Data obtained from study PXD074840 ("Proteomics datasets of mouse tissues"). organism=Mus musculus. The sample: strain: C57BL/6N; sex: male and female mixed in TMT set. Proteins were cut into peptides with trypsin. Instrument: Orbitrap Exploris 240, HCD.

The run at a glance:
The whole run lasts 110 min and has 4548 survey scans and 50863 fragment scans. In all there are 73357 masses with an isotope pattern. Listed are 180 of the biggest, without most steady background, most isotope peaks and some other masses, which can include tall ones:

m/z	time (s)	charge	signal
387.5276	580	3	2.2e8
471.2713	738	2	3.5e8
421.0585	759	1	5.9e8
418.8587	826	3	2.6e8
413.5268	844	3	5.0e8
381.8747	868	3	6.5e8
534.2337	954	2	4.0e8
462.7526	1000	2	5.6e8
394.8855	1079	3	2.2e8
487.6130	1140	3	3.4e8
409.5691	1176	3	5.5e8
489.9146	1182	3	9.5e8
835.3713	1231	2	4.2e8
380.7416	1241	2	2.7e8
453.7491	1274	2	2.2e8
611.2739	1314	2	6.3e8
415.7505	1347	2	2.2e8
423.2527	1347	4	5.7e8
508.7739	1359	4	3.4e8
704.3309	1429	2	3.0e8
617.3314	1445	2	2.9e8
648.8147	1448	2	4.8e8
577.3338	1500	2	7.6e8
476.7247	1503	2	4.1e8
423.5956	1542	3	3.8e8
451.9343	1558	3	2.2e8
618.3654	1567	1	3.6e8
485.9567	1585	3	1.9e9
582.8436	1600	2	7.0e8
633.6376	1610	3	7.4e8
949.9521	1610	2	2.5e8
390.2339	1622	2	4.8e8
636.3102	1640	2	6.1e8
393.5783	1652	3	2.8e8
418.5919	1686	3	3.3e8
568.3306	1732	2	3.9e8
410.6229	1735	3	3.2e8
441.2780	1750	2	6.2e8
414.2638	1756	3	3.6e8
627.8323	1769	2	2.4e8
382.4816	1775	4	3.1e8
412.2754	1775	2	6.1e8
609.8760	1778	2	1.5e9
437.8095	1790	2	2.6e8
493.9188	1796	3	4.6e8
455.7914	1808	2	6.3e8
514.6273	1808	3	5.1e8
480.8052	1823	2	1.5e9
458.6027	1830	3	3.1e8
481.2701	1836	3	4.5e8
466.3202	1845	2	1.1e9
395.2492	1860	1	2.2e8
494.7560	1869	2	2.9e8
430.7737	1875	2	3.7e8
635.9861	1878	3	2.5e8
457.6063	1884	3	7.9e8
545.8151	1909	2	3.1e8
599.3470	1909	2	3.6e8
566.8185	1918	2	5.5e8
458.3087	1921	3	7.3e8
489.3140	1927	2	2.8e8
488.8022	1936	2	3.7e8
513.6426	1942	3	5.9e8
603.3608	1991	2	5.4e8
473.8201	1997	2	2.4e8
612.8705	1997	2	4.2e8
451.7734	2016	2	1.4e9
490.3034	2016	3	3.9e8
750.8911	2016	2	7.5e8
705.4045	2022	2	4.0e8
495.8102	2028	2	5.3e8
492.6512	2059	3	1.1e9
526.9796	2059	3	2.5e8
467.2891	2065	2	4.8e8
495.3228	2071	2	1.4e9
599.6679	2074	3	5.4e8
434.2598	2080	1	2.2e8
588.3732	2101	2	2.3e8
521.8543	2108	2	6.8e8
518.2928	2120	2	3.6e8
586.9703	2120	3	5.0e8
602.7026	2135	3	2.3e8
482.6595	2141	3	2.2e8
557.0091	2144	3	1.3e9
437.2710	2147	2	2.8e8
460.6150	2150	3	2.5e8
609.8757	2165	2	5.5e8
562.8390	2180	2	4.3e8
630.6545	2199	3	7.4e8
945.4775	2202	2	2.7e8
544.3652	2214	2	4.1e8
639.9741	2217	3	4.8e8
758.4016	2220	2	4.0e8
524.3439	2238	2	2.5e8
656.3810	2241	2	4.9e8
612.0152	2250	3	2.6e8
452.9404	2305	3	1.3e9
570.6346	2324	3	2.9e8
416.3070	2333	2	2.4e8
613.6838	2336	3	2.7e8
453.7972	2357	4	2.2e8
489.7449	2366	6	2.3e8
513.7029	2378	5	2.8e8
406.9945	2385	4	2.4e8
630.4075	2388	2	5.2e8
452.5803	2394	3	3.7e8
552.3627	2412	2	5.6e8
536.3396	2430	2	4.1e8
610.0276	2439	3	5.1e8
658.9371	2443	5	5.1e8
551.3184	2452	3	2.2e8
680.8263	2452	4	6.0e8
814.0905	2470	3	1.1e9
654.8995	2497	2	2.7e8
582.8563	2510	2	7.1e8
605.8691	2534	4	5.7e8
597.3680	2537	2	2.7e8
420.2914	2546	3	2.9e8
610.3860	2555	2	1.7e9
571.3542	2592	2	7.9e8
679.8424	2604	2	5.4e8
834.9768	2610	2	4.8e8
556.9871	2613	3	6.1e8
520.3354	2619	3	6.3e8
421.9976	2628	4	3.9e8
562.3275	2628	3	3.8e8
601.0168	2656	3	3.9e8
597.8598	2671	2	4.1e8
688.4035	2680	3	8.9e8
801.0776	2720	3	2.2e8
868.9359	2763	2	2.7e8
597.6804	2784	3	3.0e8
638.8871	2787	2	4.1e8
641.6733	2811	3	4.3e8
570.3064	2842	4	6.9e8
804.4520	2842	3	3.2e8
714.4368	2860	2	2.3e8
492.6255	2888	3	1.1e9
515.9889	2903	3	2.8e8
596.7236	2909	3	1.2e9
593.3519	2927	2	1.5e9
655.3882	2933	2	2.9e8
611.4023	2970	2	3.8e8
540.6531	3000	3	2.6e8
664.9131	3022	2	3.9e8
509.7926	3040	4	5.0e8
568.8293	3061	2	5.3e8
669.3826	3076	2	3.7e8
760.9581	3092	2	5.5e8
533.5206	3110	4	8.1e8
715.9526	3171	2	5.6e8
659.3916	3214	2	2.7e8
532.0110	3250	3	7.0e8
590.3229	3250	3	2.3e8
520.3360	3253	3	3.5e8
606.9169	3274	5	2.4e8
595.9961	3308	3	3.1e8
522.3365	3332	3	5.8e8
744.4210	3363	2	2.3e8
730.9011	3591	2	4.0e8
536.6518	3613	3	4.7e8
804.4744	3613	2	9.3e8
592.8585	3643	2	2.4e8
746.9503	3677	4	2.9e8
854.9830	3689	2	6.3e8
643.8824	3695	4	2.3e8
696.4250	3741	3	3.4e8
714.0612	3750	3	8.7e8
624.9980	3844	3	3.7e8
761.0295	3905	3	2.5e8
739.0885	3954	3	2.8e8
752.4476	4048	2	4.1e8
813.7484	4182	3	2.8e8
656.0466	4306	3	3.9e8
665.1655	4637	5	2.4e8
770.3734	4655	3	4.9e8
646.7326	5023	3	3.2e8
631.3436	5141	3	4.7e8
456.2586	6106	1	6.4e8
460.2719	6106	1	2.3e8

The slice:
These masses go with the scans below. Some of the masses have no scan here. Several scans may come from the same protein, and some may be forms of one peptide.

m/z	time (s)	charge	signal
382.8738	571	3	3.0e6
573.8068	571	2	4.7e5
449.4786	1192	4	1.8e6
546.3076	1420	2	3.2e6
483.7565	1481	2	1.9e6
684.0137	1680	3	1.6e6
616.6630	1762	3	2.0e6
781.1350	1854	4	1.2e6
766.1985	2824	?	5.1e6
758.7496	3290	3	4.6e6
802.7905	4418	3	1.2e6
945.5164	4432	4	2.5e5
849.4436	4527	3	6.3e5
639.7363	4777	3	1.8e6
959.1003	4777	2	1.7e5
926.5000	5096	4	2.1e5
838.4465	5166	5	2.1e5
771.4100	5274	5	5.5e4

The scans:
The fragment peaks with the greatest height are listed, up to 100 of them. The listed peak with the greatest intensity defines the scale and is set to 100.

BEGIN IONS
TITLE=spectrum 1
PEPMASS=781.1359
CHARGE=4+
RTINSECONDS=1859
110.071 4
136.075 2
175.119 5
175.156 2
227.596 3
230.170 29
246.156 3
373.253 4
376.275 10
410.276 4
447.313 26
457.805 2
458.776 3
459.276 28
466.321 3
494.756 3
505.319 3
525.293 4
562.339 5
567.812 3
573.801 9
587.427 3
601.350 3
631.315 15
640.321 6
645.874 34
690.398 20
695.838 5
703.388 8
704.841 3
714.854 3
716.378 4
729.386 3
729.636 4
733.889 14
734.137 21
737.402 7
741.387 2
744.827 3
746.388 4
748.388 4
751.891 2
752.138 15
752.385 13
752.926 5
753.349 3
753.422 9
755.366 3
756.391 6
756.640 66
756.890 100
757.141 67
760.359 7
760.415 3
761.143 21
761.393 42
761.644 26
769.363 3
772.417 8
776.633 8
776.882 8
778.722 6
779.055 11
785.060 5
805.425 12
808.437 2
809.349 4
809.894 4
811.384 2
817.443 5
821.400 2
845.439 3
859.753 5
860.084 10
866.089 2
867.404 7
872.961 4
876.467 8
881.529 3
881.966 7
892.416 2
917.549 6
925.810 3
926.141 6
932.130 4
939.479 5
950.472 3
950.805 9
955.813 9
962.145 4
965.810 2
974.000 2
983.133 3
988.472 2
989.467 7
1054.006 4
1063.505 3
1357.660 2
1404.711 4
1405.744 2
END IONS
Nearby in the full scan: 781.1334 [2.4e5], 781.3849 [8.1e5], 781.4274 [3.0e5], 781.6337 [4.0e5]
Candidates:
1) [+229.1629]-K[+229.1629]GTGDC[+57.0215]S[+79.9663]DEEVDGK[+229.1629]ADGADAK[+229.1629] [very high, 99%]
From: Myosin-9 (Myh9, Q8VDD5)
Peak annotations: {"756.89": "precursor-H3PO4⁴⁺ M+1", "757.14": "precursor-H3PO4⁴⁺ M+2", "756.64": "precursor-H3PO4⁴⁺", "645.87": "y9²⁺", "230.17": "tag ion", "459.28": "b5²⁺", "447.31": "y2", "690.40": "y5", "631.32": "b8-H3PO4²⁺", "805.43": "y6", "376.28": "y1", "573.80": "b7-H3PO4²⁺", "753.42": "y11²⁺ M+1", "703.39": "y10²⁺", "776.63": "precursor-H2O⁴⁺", "876.47": "y7", "776.88": "precursor-NH3⁴⁺", "867.40": "b12-H3PO4²⁺", "760.36": "b10-H3PO4²⁺", "881.97": "y13²⁺", "917.55": "b5", "695.84": "b9-H3PO4²⁺", "939.48": "y14²⁺", "752.93": "y11²⁺", "562.34": "y3", "817.44": "y12²⁺", "373.25": "b3²⁺", "1054.01": "y16-H3PO4²⁺", "809.89": "b11-H3PO4²⁺", "809.35": "b10²⁺", "872.96": "y13-H2O²⁺", "601.35": "internal DGK[+229.1629]A", "744.83": "b9²⁺", "587.43": "b1", "811.38": "b16³⁺", "892.42": "b19³⁺", "808.44": "y12-H2O²⁺"}

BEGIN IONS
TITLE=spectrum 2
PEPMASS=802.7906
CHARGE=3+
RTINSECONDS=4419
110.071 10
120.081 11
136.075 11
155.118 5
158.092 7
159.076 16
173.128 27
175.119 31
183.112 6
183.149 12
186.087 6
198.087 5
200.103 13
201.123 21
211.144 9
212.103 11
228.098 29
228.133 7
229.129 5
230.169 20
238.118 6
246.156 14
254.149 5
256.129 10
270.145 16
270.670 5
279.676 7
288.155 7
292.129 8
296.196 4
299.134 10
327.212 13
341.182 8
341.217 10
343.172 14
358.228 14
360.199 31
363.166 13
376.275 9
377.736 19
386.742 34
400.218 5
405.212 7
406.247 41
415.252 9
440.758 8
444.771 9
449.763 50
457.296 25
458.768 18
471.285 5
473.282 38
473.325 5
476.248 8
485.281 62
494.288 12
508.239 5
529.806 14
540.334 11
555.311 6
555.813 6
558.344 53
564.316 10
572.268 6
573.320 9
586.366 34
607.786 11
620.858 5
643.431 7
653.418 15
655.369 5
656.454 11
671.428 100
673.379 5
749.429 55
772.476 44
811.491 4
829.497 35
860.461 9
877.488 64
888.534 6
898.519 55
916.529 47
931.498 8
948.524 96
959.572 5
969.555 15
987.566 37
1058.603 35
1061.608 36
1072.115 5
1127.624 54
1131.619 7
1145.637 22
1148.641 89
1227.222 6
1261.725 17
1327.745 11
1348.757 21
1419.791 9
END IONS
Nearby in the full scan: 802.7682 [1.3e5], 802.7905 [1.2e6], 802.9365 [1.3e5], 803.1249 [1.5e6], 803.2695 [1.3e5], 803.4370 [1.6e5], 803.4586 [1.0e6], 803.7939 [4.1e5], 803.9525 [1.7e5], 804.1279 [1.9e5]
Candidates:
1) [+229.1629]-QVTITGSAASISLAQYLINAR [very high, 99%]
From: Poly(rC)-binding protein 1 (Pcbp1, P60335)
Peak annotations: {"671.43": "b4", "948.52": "y8", "1148.64": "y10", "877.49": "y7", "749.43": "y6", "898.52": "b7-H2O", "1127.62": "b10-H2O", "558.34": "b3", "916.53": "b7", "772.48": "b5", "473.28": "y4", "987.57": "b8", "1061.61": "y9", "829.50": "b6", "1058.60": "b9", "586.37": "y5", "360.20": "y3", "175.12": "y1", "173.13": "internal VT-CO", "457.30": "b2", "1145.64": "b10", "201.12": "internal VT", "1348.76": "y12", "230.17": "tag ion", "1261.73": "y11", "159.08": "internal TG", "270.15": "internal SIS-H2O", "653.42": "b4-H2O", "969.56": "b8-H2O", "246.16": "y2", "358.23": "b1", "343.17": "y3-NH3", "363.17": "internal AQY", "200.10": "internal AQ", "1327.75": "b12-H2O", "136.08": "immonium Y", "540.33": "b3-H2O", "341.22": "internal LIN", "415.25": "internal VTIT", "860.46": "y7-NH3", "1419.79": "y13", "292.13": "internal QY", "476.25": "internal LAQY", "931.50": "y8-NH3", "1131.62": "y10-NH3", "288.16": "internal SIS", "643.43": "a4", "228.13": "internal IN", "405.21": "internal QYL", "158.09": "y1-NH3", "183.11": "internal VT-H2O", "186.09": "internal NA", "888.53": "a7", "229.13": "y2-NH3", "959.57": "a8", "400.22": "internal SLAQ", "811.49": "b6-H2O"}

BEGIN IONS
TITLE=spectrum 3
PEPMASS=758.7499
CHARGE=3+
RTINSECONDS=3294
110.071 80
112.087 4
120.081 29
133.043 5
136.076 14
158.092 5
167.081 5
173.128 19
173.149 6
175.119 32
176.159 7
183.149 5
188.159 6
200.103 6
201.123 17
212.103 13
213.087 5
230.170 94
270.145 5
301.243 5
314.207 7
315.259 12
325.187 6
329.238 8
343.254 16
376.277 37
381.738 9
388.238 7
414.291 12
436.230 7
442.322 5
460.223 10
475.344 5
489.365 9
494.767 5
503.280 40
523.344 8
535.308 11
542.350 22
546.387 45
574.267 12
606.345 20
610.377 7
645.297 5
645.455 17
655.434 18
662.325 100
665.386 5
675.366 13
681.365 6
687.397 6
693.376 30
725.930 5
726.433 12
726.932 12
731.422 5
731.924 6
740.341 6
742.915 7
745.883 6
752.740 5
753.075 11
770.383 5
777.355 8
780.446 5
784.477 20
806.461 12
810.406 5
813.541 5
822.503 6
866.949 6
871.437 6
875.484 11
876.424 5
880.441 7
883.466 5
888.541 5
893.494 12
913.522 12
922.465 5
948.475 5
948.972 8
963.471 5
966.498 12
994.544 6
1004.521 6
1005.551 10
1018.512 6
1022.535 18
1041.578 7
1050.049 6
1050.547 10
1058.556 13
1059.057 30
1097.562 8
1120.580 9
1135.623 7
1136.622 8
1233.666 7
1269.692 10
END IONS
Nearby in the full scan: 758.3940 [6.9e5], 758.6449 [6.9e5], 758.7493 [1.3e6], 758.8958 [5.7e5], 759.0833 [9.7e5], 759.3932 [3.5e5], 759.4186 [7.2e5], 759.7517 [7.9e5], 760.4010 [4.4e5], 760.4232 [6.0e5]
Candidates:
1) [+229.1629]-IAQLEEQLDNETK[+229.1629]ER [very high, 99%]
From: Myosin-9 (Myh9, Q8VDD5)
Peak annotations: {"230.17": "tag ion", "503.28": "y6²⁺", "175.12": "y1", "542.35": "b3", "784.48": "b5", "655.43": "b4", "343.25": "b1", "913.52": "b6", "966.50": "y14²⁺", "315.26": "a1", "414.29": "b2", "753.08": "precursor-NH3³⁺", "1005.55": "y6", "1269.69": "b9", "1120.58": "y7", "381.74": "y4²⁺", "1041.58": "b7", "1233.67": "y8", "681.37": "y9²⁺", "745.88": "y10²⁺", "866.95": "y12²⁺", "158.09": "y1-NH3", "752.74": "precursor-H2O³⁺", "922.47": "y13-NH3²⁺", "810.41": "y11²⁺", "494.77": "y6-NH3²⁺", "112.09": "immonium R-NH3"}
Likely co-fragmented peptide: [+229.1629]-GTFASLSELHC[+57.0215]DK[+229.1629]LHVDPENFR/4 at m/z 758.39, with b2 388.24, y3 436.23, b3 535.31, b4 606.35, y5 662.33, b5 693.38, y6 777.36, b6 806.46, y7 876.42, b7 893.49, b8 1022.54, b9 1135.62

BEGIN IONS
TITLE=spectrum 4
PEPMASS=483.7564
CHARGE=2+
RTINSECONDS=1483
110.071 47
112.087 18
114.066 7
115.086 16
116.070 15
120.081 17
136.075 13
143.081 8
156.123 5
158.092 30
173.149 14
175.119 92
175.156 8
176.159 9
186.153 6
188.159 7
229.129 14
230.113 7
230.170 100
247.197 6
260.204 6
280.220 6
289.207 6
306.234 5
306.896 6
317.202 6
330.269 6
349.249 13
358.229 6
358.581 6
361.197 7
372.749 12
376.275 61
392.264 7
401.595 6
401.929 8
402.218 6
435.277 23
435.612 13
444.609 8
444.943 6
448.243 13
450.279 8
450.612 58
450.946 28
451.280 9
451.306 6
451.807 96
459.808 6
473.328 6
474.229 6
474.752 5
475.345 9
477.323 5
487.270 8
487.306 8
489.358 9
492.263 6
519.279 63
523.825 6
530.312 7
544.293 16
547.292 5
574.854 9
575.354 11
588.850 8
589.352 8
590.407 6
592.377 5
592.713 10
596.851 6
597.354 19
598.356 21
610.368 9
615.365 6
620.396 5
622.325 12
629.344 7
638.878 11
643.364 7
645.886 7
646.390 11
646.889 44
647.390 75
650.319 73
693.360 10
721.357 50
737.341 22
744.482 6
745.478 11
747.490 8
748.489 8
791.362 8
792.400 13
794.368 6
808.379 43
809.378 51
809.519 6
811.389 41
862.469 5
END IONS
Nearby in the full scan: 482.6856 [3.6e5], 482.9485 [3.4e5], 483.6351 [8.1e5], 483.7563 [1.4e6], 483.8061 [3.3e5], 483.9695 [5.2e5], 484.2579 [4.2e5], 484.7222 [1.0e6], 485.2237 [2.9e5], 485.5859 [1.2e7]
Candidates:
1) [+229.1629]-SMAMAAR [very high, 98%]
From: Myosin-9 (Myh9, Q8VDD5)
Peak annotations: {"230.17": "tag ion", "175.12": "y1", "650.32": "b4", "519.28": "b3", "721.36": "b5", "158.09": "y1-NH3", "112.09": "immonium R-NH3", "229.13": "y2-NH3", "448.24": "b2", "792.40": "b6", "622.33": "a4", "693.36": "a5", "317.20": "b1", "289.21": "a1", "474.75": "precursor-H2O²⁺"}

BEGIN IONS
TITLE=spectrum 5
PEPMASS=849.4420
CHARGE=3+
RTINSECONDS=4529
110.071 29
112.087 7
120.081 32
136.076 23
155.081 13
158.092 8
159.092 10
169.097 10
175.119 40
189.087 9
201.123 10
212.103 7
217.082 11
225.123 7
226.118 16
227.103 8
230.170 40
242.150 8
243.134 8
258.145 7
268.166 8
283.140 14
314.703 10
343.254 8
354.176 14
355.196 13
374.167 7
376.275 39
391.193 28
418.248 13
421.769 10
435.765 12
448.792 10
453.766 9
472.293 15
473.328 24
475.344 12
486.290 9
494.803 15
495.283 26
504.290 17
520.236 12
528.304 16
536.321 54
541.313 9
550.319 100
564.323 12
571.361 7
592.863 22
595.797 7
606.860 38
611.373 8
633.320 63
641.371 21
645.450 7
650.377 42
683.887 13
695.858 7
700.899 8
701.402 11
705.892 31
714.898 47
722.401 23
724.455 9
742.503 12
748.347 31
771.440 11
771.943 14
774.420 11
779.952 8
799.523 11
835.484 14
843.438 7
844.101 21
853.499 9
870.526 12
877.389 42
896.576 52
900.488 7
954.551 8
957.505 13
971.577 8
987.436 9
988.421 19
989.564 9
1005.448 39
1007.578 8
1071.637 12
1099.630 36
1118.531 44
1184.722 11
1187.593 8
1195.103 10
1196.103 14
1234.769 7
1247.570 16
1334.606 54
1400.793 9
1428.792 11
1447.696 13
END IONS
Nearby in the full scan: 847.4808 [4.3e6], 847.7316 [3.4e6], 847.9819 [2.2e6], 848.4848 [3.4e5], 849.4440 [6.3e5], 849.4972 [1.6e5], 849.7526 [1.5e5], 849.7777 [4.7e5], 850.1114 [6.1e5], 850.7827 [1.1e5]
Candidates:
1) [+229.1629]-IRELETQISELQEDLESER [very high, 98%]
From: Myosin-9 (Myh9, Q8VDD5)
Peak annotations: {"550.32": "b7²⁺", "633.32": "y5", "1334.61": "y11", "714.90": "b10²⁺", "1118.53": "y9", "650.38": "b9²⁺", "877.39": "y7", "230.17": "tag ion", "175.12": "y1", "1005.45": "y8", "606.86": "b8²⁺", "1099.63": "b7", "748.35": "y6", "705.89": "b10-H2O²⁺", "391.19": "y3", "641.37": "b9-H2O²⁺", "988.42": "y8-NH3", "1247.57": "y10", "771.94": "b11²⁺ M+1", "957.51": "b14²⁺", "1447.70": "y12", "520.24": "y4", "1071.64": "a7", "870.53": "b5", "435.77": "b5²⁺", "1428.79": "b10", "771.44": "b11²⁺", "217.08": "internal SE", "314.70": "b3²⁺", "201.12": "internal IS", "1400.79": "a10", "853.50": "b5-NH3", "189.09": "internal SE-CO", "541.31": "b7-H2O²⁺", "987.44": "y8-H2O", "724.46": "b4-NH3", "486.29": "b6²⁺", "242.15": "internal QI", "611.37": "b3-NH3", "243.13": "internal EL", "954.55": "b6-NH3", "158.09": "y1-NH3", "343.25": "b1", "971.58": "b6", "112.09": "immonium R-NH3", "225.12": "internal EL-H2O", "843.44": "precursor-H2O³⁺", "374.17": "y3-NH3"}

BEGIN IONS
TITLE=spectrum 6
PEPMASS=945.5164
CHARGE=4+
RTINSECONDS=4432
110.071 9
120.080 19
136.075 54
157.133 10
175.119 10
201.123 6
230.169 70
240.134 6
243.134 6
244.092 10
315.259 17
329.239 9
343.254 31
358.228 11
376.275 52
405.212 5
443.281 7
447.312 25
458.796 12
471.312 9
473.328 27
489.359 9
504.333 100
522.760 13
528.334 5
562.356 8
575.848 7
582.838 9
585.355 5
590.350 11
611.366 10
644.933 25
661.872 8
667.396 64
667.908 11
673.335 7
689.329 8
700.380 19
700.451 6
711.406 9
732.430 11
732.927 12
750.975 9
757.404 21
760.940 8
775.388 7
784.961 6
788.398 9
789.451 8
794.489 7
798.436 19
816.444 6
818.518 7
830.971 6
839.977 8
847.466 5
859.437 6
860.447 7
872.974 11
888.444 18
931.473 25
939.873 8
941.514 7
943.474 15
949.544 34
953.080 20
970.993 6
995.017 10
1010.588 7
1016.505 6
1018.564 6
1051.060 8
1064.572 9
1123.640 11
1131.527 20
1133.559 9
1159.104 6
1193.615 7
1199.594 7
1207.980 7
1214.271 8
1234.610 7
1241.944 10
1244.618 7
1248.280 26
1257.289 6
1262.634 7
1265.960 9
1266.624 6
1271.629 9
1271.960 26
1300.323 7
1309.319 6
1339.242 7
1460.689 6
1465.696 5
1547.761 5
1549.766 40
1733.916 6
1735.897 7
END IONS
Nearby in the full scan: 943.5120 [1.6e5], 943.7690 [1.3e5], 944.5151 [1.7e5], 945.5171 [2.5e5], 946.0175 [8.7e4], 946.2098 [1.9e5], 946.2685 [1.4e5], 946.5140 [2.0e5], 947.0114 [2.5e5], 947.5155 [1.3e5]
Candidates:
1) [+229.1629]-LTK[+229.1629]DFSALESQLQDTQELLQEENRQK[+229.1629] [high, 90%]
From: Myosin-9 (Myh9, Q8VDD5)
Peak annotations: {"504.33": "y2", "230.17": "tag ion", "376.28": "y1", "343.25": "b1", "120.08": "immonium F", "315.26": "a1", "458.80": "b4²⁺", "732.93": "b9²⁺ M+1", "732.43": "b9²⁺", "667.91": "b8²⁺", "872.97": "y12²⁺", "611.37": "b7²⁺", "839.98": "b11²⁺", "1051.06": "y15²⁺", "575.85": "b6²⁺", "830.97": "b11-H2O²⁺"}

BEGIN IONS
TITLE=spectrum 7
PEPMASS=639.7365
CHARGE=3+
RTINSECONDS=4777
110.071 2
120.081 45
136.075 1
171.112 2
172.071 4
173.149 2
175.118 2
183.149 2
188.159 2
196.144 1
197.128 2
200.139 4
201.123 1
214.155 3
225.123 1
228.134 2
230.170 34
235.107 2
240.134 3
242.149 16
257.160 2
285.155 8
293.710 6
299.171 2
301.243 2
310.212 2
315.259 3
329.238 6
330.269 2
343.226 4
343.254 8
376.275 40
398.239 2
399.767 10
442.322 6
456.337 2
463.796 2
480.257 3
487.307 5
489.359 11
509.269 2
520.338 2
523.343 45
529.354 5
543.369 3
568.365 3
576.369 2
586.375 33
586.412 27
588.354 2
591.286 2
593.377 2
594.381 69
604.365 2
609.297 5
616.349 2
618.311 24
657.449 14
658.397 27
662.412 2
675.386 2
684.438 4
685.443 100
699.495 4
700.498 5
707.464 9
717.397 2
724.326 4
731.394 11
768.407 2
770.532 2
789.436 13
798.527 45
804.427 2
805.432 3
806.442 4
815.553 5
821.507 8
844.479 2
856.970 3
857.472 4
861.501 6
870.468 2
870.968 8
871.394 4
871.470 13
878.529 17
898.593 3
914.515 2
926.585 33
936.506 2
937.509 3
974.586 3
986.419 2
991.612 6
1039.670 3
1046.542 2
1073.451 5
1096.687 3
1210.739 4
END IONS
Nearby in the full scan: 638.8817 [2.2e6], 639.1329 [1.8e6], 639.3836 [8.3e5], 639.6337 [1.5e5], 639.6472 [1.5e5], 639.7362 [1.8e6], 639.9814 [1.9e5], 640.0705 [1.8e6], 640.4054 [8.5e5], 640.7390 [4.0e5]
Candidates:
1) [+229.1629]-VISGVLQLGNIAFK[+229.1629] [very high, 99%]
From: Myosin-9 (Myh9, Q8VDD5)
Peak annotations: {"685.44": "b5", "594.38": "y3", "120.08": "immonium F", "523.34": "y2", "798.53": "b6", "376.28": "y1", "230.17": "tag ion", "586.38": "b4", "926.59": "b7", "878.53": "y6", "242.15": "internal LQ", "657.45": "a5", "707.46": "y4", "821.51": "y5", "285.16": "internal LGN", "442.32": "b2", "861.50": "y6-NH3", "329.24": "b1", "991.61": "y7", "529.35": "b3", "200.14": "internal NI-CO", "1210.74": "b10", "172.07": "internal GN", "898.59": "a7", "1096.69": "b9", "1039.67": "b8", "568.37": "b4-H2O", "974.59": "y7-NH3", "214.16": "internal LQ-CO", "171.11": "internal LG", "299.17": "internal QLG", "228.13": "internal NI", "770.53": "a6", "301.24": "a1", "398.24": "internal GVLQ", "576.37": "y3-H2O", "201.12": "internal IS"}
Likely co-fragmented peptide: [+229.1629]-IC[+57.0215]DLLSDFDEFSAR/3 at m/z 639.65, with y1 175.12, y4 480.26, y5 609.30, b3 618.31, y6 724.33, b4 731.39, b5 844.48, y7 871.39, y8 986.42, b7 1046.54, y9 1073.45

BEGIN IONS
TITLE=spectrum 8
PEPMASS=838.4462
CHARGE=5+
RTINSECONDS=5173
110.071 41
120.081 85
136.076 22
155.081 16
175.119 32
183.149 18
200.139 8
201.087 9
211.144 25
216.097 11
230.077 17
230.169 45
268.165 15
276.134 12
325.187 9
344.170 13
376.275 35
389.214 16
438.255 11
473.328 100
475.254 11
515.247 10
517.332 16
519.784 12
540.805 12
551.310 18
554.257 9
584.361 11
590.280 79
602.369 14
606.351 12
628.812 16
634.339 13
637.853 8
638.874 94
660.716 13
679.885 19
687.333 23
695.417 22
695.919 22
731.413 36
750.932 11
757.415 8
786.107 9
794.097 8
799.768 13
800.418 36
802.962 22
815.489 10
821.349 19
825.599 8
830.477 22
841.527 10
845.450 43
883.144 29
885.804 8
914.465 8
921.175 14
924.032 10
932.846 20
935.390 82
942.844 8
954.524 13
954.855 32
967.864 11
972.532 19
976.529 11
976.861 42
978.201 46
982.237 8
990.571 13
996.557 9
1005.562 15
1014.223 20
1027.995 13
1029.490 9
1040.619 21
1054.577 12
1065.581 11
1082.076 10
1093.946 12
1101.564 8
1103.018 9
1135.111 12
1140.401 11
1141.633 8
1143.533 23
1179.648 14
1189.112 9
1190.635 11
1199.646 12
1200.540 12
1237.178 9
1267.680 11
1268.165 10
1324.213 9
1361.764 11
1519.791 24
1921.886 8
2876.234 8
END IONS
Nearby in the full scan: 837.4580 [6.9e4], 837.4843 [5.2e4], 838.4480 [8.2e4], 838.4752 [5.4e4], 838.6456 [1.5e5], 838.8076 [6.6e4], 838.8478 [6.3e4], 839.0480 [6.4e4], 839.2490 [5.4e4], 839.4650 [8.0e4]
Candidates:
1) [+229.1629]-NMDPLNDNIATLLHQSSDK[+229.1629]FVSELWK[+229.1629]DVDR [very high, 99%]
From: Myosin-9 (Myh9, Q8VDD5)
Peak annotations: {"120.08": "immonium F", "590.28": "b3", "978.20": "y21³⁺", "230.17": "tag ion", "845.45": "y17³⁺", "110.07": "immonium H", "800.42": "b5", "175.12": "y1", "954.86": "y20³⁺ M+1", "883.14": "y18³⁺", "1143.53": "b8", "687.33": "b4", "389.21": "y3", "990.57": "y12²⁺", "799.77": "y16³⁺", "660.72": "y12³⁺", "954.52": "y20³⁺", "1135.11": "y15²⁺", "1190.64": "y16-NH3²⁺", "475.25": "b2", "1267.68": "y17²⁺", "554.26": "internal PLNDN", "325.19": "internal PLN", "1324.21": "y18²⁺", "1029.49": "b7", "914.47": "b6"}

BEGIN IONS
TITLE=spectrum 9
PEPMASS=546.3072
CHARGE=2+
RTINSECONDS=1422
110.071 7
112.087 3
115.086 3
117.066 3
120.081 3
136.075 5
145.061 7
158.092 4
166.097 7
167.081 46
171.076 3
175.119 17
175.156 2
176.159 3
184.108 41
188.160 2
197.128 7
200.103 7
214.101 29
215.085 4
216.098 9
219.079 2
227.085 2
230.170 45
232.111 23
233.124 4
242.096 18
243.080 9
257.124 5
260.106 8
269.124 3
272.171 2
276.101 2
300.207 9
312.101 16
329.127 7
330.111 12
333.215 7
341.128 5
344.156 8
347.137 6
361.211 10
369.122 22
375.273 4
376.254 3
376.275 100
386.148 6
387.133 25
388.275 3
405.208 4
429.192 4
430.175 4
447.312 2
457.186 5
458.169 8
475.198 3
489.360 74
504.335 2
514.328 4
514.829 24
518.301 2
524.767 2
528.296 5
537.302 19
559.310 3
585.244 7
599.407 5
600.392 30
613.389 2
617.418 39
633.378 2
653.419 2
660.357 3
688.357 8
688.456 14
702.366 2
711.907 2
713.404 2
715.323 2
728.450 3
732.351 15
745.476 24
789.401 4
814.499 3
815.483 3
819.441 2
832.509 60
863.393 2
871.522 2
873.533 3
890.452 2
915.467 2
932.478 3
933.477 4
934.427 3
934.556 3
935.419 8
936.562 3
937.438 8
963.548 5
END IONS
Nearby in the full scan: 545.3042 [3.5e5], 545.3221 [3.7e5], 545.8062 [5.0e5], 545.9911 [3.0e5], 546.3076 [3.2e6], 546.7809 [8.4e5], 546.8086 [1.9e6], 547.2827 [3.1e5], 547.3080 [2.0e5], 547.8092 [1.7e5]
Candidates:
1) QMSGAQIK[+229.1629] [very high, 99%]
From: Poly(rC)-binding protein 1 (Pcbp1, P60335) (or a close relative)
Peak annotations: {"376.28": "y1", "489.36": "y2", "832.51": "y6", "230.17": "tag ion", "617.42": "y3", "600.39": "y3-NH3", "387.13": "b4-NH3", "745.48": "y5", "232.11": "a2", "537.30": "precursor-H2O²⁺", "242.10": "b2-H2O", "688.46": "y4", "330.11": "b3-NH3", "243.08": "b2-NH3", "216.10": "internal SGA", "260.11": "b2", "458.17": "b5-NH3", "344.16": "internal SGAQ", "200.10": "internal AQ", "145.06": "internal SG", "585.24": "b6-H2O", "329.13": "b3-H2O", "347.14": "b3", "386.15": "b4-H2O", "963.55": "y7", "257.12": "internal GAQ", "599.41": "y3-H2O", "457.19": "b5-H2O", "728.45": "y5-NH3", "815.48": "y6-NH3", "117.07": "internal SG-CO", "814.50": "y6-H2O", "475.20": "b5", "219.08": "internal MS", "276.10": "internal MSG"}

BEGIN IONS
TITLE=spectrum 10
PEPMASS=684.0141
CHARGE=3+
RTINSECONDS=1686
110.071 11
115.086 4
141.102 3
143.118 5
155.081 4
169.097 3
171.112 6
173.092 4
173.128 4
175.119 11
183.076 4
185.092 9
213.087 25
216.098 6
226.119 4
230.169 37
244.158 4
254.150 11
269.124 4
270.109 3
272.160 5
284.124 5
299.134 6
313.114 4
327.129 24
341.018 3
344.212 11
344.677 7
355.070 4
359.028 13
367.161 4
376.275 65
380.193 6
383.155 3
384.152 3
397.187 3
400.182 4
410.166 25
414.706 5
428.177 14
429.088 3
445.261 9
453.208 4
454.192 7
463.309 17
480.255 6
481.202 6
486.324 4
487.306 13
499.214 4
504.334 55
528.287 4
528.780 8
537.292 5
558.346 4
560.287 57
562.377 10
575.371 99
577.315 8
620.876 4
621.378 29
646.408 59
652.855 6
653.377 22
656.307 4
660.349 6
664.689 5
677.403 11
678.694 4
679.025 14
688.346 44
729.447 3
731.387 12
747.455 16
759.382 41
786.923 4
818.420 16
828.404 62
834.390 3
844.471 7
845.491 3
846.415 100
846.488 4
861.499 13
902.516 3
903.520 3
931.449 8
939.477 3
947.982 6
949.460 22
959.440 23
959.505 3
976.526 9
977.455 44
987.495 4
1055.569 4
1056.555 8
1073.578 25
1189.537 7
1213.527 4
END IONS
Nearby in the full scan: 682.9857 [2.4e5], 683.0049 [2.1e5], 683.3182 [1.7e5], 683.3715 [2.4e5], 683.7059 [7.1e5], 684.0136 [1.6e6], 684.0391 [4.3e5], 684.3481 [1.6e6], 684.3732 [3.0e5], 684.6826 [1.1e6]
Candidates:
1) [+229.1629]-NTDQASMPDNTAAQK[+229.1629] [very high, 99%]
From: Myosin-9 (Myh9, Q8VDD5) (or a close relative)
Peak annotations: {"846.42": "b6", "575.37": "y3", "376.28": "y1", "828.40": "b6-H2O", "646.41": "y4", "560.29": "b3", "504.33": "y2", "688.35": "b4", "977.46": "b7", "759.38": "b5", "230.17": "tag ion", "1073.58": "y8", "213.09": "internal PD", "327.13": "internal PDN", "959.44": "b7-H2O", "949.46": "a7", "747.46": "y5", "818.42": "a6", "428.18": "internal PDNT", "861.50": "y6", "487.31": "y2-NH3", "731.39": "a5", "344.21": "b1", "185.09": "internal PD-CO", "976.53": "y7", "445.26": "b2", "528.78": "y8-NH3²⁺", "1056.56": "y8-NH3", "844.47": "y6-NH3", "1189.54": "b9", "480.26": "y7-NH3²⁺", "660.35": "a4", "216.10": "internal NT", "537.29": "y8²⁺", "155.08": "internal TA-H2O", "499.21": "internal PDNTA", "528.29": "y8-H2O²⁺", "1055.57": "y8-H2O", "486.32": "y2-H2O", "558.35": "y3-NH3", "173.09": "internal TA", "244.16": "y2-NH3²⁺", "959.51": "y7-NH3", "729.45": "y5-H2O"}

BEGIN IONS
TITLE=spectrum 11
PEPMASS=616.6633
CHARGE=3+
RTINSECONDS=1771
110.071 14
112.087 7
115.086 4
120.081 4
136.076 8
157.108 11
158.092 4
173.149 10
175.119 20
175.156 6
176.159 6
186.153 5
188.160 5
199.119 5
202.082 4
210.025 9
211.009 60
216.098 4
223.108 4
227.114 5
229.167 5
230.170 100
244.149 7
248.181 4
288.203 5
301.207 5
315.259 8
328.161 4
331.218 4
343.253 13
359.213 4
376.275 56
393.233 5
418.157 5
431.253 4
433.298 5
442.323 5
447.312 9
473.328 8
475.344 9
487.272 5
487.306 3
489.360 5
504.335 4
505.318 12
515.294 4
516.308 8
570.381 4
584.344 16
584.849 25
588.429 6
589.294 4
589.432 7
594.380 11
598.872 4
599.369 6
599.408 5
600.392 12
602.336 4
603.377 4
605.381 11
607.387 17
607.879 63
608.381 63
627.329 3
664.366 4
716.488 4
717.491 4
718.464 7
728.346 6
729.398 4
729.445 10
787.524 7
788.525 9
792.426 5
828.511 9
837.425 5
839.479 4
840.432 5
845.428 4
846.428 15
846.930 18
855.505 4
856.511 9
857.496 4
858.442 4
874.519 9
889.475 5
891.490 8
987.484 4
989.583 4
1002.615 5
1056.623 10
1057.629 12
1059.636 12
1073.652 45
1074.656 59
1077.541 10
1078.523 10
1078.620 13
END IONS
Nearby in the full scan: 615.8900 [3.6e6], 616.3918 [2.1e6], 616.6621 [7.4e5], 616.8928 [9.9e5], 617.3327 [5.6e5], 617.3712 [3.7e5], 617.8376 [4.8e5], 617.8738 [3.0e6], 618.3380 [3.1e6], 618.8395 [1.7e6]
Candidates:
1) [+229.1629]-EQLEEEEEAK[+229.1629]R [high, 90%]
From: Myosin-9 (Myh9, Q8VDD5)
Peak annotations: {"230.17": "tag ion", "175.12": "y1", "157.11": "y1-H2O", "112.09": "immonium R-NH3", "487.27": "b2", "840.43": "b5-H2O", "331.22": "a1", "431.25": "y5²⁺", "359.21": "b1", "729.40": "b4", "158.09": "y1-NH3", "987.48": "b6", "858.44": "b5"}

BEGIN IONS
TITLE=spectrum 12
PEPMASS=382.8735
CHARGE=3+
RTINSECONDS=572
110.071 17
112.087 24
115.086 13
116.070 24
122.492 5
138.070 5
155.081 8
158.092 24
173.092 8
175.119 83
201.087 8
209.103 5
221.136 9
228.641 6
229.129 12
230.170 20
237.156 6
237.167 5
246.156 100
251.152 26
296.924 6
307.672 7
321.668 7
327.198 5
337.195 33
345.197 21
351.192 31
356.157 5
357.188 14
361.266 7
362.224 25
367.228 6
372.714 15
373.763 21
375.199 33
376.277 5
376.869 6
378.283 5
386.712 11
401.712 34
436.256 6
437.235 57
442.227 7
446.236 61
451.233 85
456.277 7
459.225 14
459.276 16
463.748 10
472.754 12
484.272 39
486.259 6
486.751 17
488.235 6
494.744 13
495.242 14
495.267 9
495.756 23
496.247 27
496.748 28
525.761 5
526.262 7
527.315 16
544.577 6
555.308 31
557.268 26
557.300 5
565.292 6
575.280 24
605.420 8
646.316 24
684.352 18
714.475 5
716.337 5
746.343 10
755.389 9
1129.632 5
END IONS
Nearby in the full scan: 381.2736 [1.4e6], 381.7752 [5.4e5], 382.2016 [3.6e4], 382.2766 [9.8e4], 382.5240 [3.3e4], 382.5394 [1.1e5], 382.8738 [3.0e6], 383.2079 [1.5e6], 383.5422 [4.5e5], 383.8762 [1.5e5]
Candidates:
1) [+229.1629]-DRAEAEAR [very high, 99%]
From: Myosin-9 (Myh9, Q8VDD5) (or a close relative)
Peak annotations: {"246.16": "y2", "451.23": "b6²⁺", "175.12": "y1", "446.24": "y4", "484.27": "b2-NH3", "401.71": "y7²⁺", "375.20": "y3", "555.31": "b3-NH3", "351.19": "b4²⁺", "251.15": "b2²⁺", "557.27": "y5-H2O", "158.09": "y1-NH3", "112.09": "immonium R-NH3", "646.32": "y6", "575.28": "y5", "345.20": "b1", "230.17": "tag ion", "684.35": "b4-NH3", "486.75": "b7²⁺", "357.19": "y3-H2O", "229.13": "y2-NH3", "386.71": "b5²⁺", "755.39": "b5-NH3", "201.09": "internal AE", "173.09": "internal AE-CO", "442.23": "b6-H2O²⁺", "376.87": "precursor-H2O³⁺"}

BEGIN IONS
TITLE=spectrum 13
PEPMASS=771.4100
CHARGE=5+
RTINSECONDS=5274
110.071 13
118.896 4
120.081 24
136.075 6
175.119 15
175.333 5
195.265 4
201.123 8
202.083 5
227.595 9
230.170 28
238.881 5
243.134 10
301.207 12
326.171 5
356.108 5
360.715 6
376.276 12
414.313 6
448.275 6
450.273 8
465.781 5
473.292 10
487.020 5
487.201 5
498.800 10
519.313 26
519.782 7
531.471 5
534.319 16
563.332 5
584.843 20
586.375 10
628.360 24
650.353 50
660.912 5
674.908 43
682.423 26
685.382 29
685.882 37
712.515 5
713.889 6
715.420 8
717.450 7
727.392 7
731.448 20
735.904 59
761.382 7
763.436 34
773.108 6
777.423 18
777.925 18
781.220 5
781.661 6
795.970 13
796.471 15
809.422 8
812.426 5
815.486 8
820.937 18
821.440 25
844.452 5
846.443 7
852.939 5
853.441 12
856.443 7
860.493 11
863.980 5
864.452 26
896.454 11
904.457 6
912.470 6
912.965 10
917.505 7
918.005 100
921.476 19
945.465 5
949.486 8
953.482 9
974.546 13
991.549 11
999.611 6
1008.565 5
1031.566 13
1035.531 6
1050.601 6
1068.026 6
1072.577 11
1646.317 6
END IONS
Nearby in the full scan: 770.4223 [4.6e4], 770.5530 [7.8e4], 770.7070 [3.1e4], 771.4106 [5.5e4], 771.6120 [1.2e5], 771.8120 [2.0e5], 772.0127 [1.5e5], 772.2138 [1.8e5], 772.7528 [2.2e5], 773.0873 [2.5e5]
Candidates:
1) [+229.1629]-AFAMIIDK[+229.1629]LEEDINSSM[+15.9949]TNSTAASRPPVTLR [very high, 99%]
From: Poly(rC)-binding protein 1 (Pcbp1, P60335)
Peak annotations: {"918.01": "b12²⁺", "735.90": "y14²⁺", "650.35": "b4", "674.91": "b8²⁺", "685.88": "y13²⁺ M+1", "763.44": "b5", "685.38": "y13²⁺", "230.17": "tag ion", "519.31": "b3", "682.42": "y6", "864.45": "y17-CH4SO²⁺", "821.44": "y16-CH4SO²⁺ M+1", "120.08": "immonium F", "628.36": "y12²⁺", "731.45": "b9²⁺", "584.84": "y11²⁺", "921.48": "y18-CH4SO²⁺", "820.94": "y16-CH4SO²⁺", "777.93": "y15-CH4SO²⁺ M+1", "777.42": "y15-CH4SO²⁺", "534.32": "y10²⁺", "796.47": "b10²⁺ M+1", "175.12": "y1", "974.55": "b13²⁺", "1031.57": "b14²⁺", "795.97": "b10²⁺", "301.21": "b1", "896.45": "y17²⁺", "860.49": "b11²⁺", "991.55": "b7", "243.13": "internal LE", "498.80": "y9²⁺", "473.29": "internal DK[+229.1629]", "586.38": "internal IDK[+229.1629]", "953.48": "y18²⁺", "809.42": "y15²⁺", "201.12": "internal VT", "715.42": "internal DK[+229.1629]LE", "727.39": "y14-NH3²⁺", "448.28": "b2", "1050.60": "y10-NH3", "202.08": "internal NS", "487.20": "internal LEED", "852.94": "y16²⁺"}

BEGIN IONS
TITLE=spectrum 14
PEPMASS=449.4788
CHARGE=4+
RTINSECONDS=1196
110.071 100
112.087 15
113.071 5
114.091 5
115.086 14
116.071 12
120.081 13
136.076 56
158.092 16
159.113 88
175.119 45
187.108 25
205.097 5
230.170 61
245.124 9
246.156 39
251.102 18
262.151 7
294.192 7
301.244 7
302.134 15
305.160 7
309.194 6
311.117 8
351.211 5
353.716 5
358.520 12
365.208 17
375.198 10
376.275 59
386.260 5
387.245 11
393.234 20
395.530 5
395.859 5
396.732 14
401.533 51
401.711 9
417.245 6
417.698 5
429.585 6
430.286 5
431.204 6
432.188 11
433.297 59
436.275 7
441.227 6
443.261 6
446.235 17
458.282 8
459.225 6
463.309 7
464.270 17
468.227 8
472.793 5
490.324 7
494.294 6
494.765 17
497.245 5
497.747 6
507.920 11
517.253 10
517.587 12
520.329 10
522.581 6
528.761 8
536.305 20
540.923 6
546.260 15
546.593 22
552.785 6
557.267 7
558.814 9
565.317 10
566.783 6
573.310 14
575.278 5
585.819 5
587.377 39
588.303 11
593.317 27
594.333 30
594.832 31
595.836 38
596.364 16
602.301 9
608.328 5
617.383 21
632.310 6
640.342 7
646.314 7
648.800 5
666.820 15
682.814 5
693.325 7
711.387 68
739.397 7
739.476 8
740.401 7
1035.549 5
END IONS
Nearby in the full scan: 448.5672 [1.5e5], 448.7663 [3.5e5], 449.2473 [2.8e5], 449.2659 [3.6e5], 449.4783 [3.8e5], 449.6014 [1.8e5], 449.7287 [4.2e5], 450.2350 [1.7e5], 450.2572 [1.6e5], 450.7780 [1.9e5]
Against scan 12, this peptide measures about 648.29 Da heavier. Shared peaks include that scan's y1, y2, y3, y4, y5, y6 and y7²⁺.
Candidates:
1) [+229.1629]-YAEERDRAEAEAR [very high, 99%]
From: Myosin-9 (Myh9, Q8VDD5) (or a close relative)
Peak annotations: {"230.17": "tag ion", "136.08": "immonium Y", "401.53": "y10³⁺", "175.12": "y1", "246.16": "y2", "593.32": "b3", "393.23": "b1", "464.27": "b2", "446.24": "y4", "158.09": "y1-NH3", "112.09": "immonium R-NH3", "666.82": "b9-NH3²⁺", "517.59": "b11³⁺ M+1", "358.52": "y9³⁺", "565.32": "a3", "375.20": "y3", "517.25": "b11³⁺", "401.71": "y7²⁺", "602.30": "b8-NH3²⁺", "528.76": "y9-NH3²⁺", "468.23": "y12³⁺", "693.33": "y12-NH3²⁺", "646.31": "y6", "557.27": "y5-H2O", "436.28": "a2", "566.78": "b7-NH3²⁺", "459.23": "y8²⁺", "497.75": "b6²⁺ M+1", "575.28": "y5", "497.25": "b6²⁺"}

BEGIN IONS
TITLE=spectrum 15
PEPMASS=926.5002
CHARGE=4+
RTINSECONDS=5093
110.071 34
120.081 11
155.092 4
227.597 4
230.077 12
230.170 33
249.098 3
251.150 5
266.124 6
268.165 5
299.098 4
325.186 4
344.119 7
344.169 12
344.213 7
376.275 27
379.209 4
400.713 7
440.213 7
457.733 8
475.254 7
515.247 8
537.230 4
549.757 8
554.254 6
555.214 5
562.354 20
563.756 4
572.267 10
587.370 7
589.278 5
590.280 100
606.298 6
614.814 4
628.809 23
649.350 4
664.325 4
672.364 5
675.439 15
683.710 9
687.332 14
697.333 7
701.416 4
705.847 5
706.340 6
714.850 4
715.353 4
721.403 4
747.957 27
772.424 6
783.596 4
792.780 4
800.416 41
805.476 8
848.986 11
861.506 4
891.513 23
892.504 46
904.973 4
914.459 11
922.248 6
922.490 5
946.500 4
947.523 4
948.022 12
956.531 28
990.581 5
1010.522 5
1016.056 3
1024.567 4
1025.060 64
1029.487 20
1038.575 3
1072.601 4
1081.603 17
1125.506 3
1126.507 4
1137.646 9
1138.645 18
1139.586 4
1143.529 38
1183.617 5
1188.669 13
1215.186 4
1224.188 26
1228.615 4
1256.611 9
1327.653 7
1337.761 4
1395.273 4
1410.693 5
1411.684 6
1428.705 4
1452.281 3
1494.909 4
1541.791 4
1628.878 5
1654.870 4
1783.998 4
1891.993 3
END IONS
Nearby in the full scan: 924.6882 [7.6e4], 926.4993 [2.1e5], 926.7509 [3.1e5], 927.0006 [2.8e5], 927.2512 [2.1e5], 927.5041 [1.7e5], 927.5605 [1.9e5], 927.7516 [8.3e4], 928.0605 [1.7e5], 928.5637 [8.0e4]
Compared with scan 8, this peptide measures about 485.22 Da lighter. Recurring here: scan 8's b2, b3, b4, b5, b6, b7 and b8. Moved by the same mass, divided by the ion's charge: scan 8's y12²⁺ to 747.96 (y8²⁺ here), y15²⁺ to 892.50 (y11²⁺ here), y17²⁺ to 1025.06 (y13²⁺ here), y17³⁺ to 683.71 (y13³⁺ here), y18²⁺ to 1081.60 (y14²⁺ here).
Candidates:
1) [+229.1629]-NMDPLNDNIATLLHQSSDK[+229.1629]FVSELWK[+229.1629] [very high, 99%]
From: Myosin-9 (Myh9, Q8VDD5)
Peak annotations: {"590.28": "b3", "1025.06": "y13²⁺", "892.50": "y11²⁺", "800.42": "b5", "1143.53": "b8", "110.07": "immonium H", "230.17": "tag ion", "956.53": "y12²⁺", "376.28": "y1", "747.96": "y8²⁺", "1224.19": "y17²⁺", "891.51": "y5", "1029.49": "b7", "562.35": "y2", "1081.60": "y14²⁺", "675.44": "y3", "687.33": "b4", "1188.67": "y16²⁺", "948.02": "y12-NH3²⁺", "230.08": "internal ND", "120.08": "immonium F", "848.99": "y10²⁺", "914.46": "b6", "572.27": "b3-H2O", "683.71": "y13³⁺", "1137.65": "y7", "1256.61": "b9", "805.48": "y9²⁺", "344.12": "internal NDN", "1327.65": "b10", "475.25": "b2", "440.21": "internal DPLN", "344.21": "b1", "266.12": "internal HQ", "922.25": "precursor-NH3⁴⁺", "772.42": "a5", "1411.68": "b11-H2O M+1", "554.25": "internal PLNDN", "251.15": "internal LH", "990.58": "y6", "1410.69": "b11-H2O", "721.40": "y14³⁺", "1395.27": "y20²⁺", "1126.51": "b8-NH3", "1428.71": "b11", "325.19": "internal PLN", "1541.79": "b12", "1654.87": "b13", "947.52": "y12-H2O²⁺", "1215.19": "y17-H2O²⁺", "1228.62": "a9", "1337.76": "y19²⁺", "1494.91": "y8", "792.78": "y16³⁺", "379.21": "internal LHQ", "1072.60": "y14-H2O²⁺", "1784.00": "y11", "1016.06": "y13-H2O²⁺", "1452.28": "y21²⁺", "1038.58": "y23³⁺"}

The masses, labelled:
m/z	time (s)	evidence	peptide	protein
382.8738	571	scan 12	[+229.1629]-DRAEAEAR	Myh9 (or a close relative)
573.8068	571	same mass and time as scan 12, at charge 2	[+229.1629]-DRAEAEAR	Myh9 (or a close relative)
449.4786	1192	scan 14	[+229.1629]-YAEERDRAEAEAR	Myh9 (or a close relative)
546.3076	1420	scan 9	QMSGAQIK[+229.1629]	Pcbp1 (or a close relative)
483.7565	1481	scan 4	[+229.1629]-SMAMAAR	Myh9
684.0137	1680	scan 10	[+229.1629]-NTDQASMPDNTAAQK[+229.1629]	Myh9 (or a close relative)
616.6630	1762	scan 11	[+229.1629]-EQLEEEEEAK[+229.1629]R	Myh9
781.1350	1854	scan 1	[+229.1629]-K[+229.1629]GTGDC[+57.0215]S[+79.9663]DEEVDGK[+229.1629]ADGADAK[+229.1629]	Myh9
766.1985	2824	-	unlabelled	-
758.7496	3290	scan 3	[+229.1629]-IAQLEEQLDNETK[+229.1629]ER	Myh9
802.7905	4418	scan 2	[+229.1629]-QVTITGSAASISLAQYLINAR	Pcbp1
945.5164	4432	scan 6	[+229.1629]-LTK[+229.1629]DFSALESQLQDTQELLQEENRQK[+229.1629]	Myh9
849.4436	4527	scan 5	[+229.1629]-IRELETQISELQEDLESER	Myh9
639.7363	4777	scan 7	[+229.1629]-VISGVLQLGNIAFK[+229.1629]	Myh9
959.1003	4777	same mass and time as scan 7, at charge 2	[+229.1629]-VISGVLQLGNIAFK[+229.1629]	Myh9
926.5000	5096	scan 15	[+229.1629]-NMDPLNDNIATLLHQSSDK[+229.1629]FVSELWK[+229.1629]	Myh9
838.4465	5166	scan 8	[+229.1629]-NMDPLNDNIATLLHQSSDK[+229.1629]FVSELWK[+229.1629]DVDR	Myh9
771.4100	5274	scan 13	[+229.1629]-AFAMIIDK[+229.1629]LEEDINSSM[+15.9949]TNSTAASRPPVTLR	Pcbp1

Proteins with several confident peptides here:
- Scans 1, 3, 4, 5, 6, 7, 8, 10, 11, 12, 14 and 15: 12 peptides of Myosin-9 (Myh9, Q8VDD5). These scans cover residues 342-355, 359-373, 588-617, 1106-1124, 1299-1324, 1343-1353, 1460-1472, 1606-1612, 1816-1830 and 1937-1957 of its 1960 residues. 3 of the peptides could also come from a close relative.
- Scans 2, 9 and 13: 3 peptides of Poly(rC)-binding protein 1 (Pcbp1, P60335). These scans cover residues 71-101, 307-314 and 326-346 of its 356 residues. 1 of the peptides could also come from a close relative.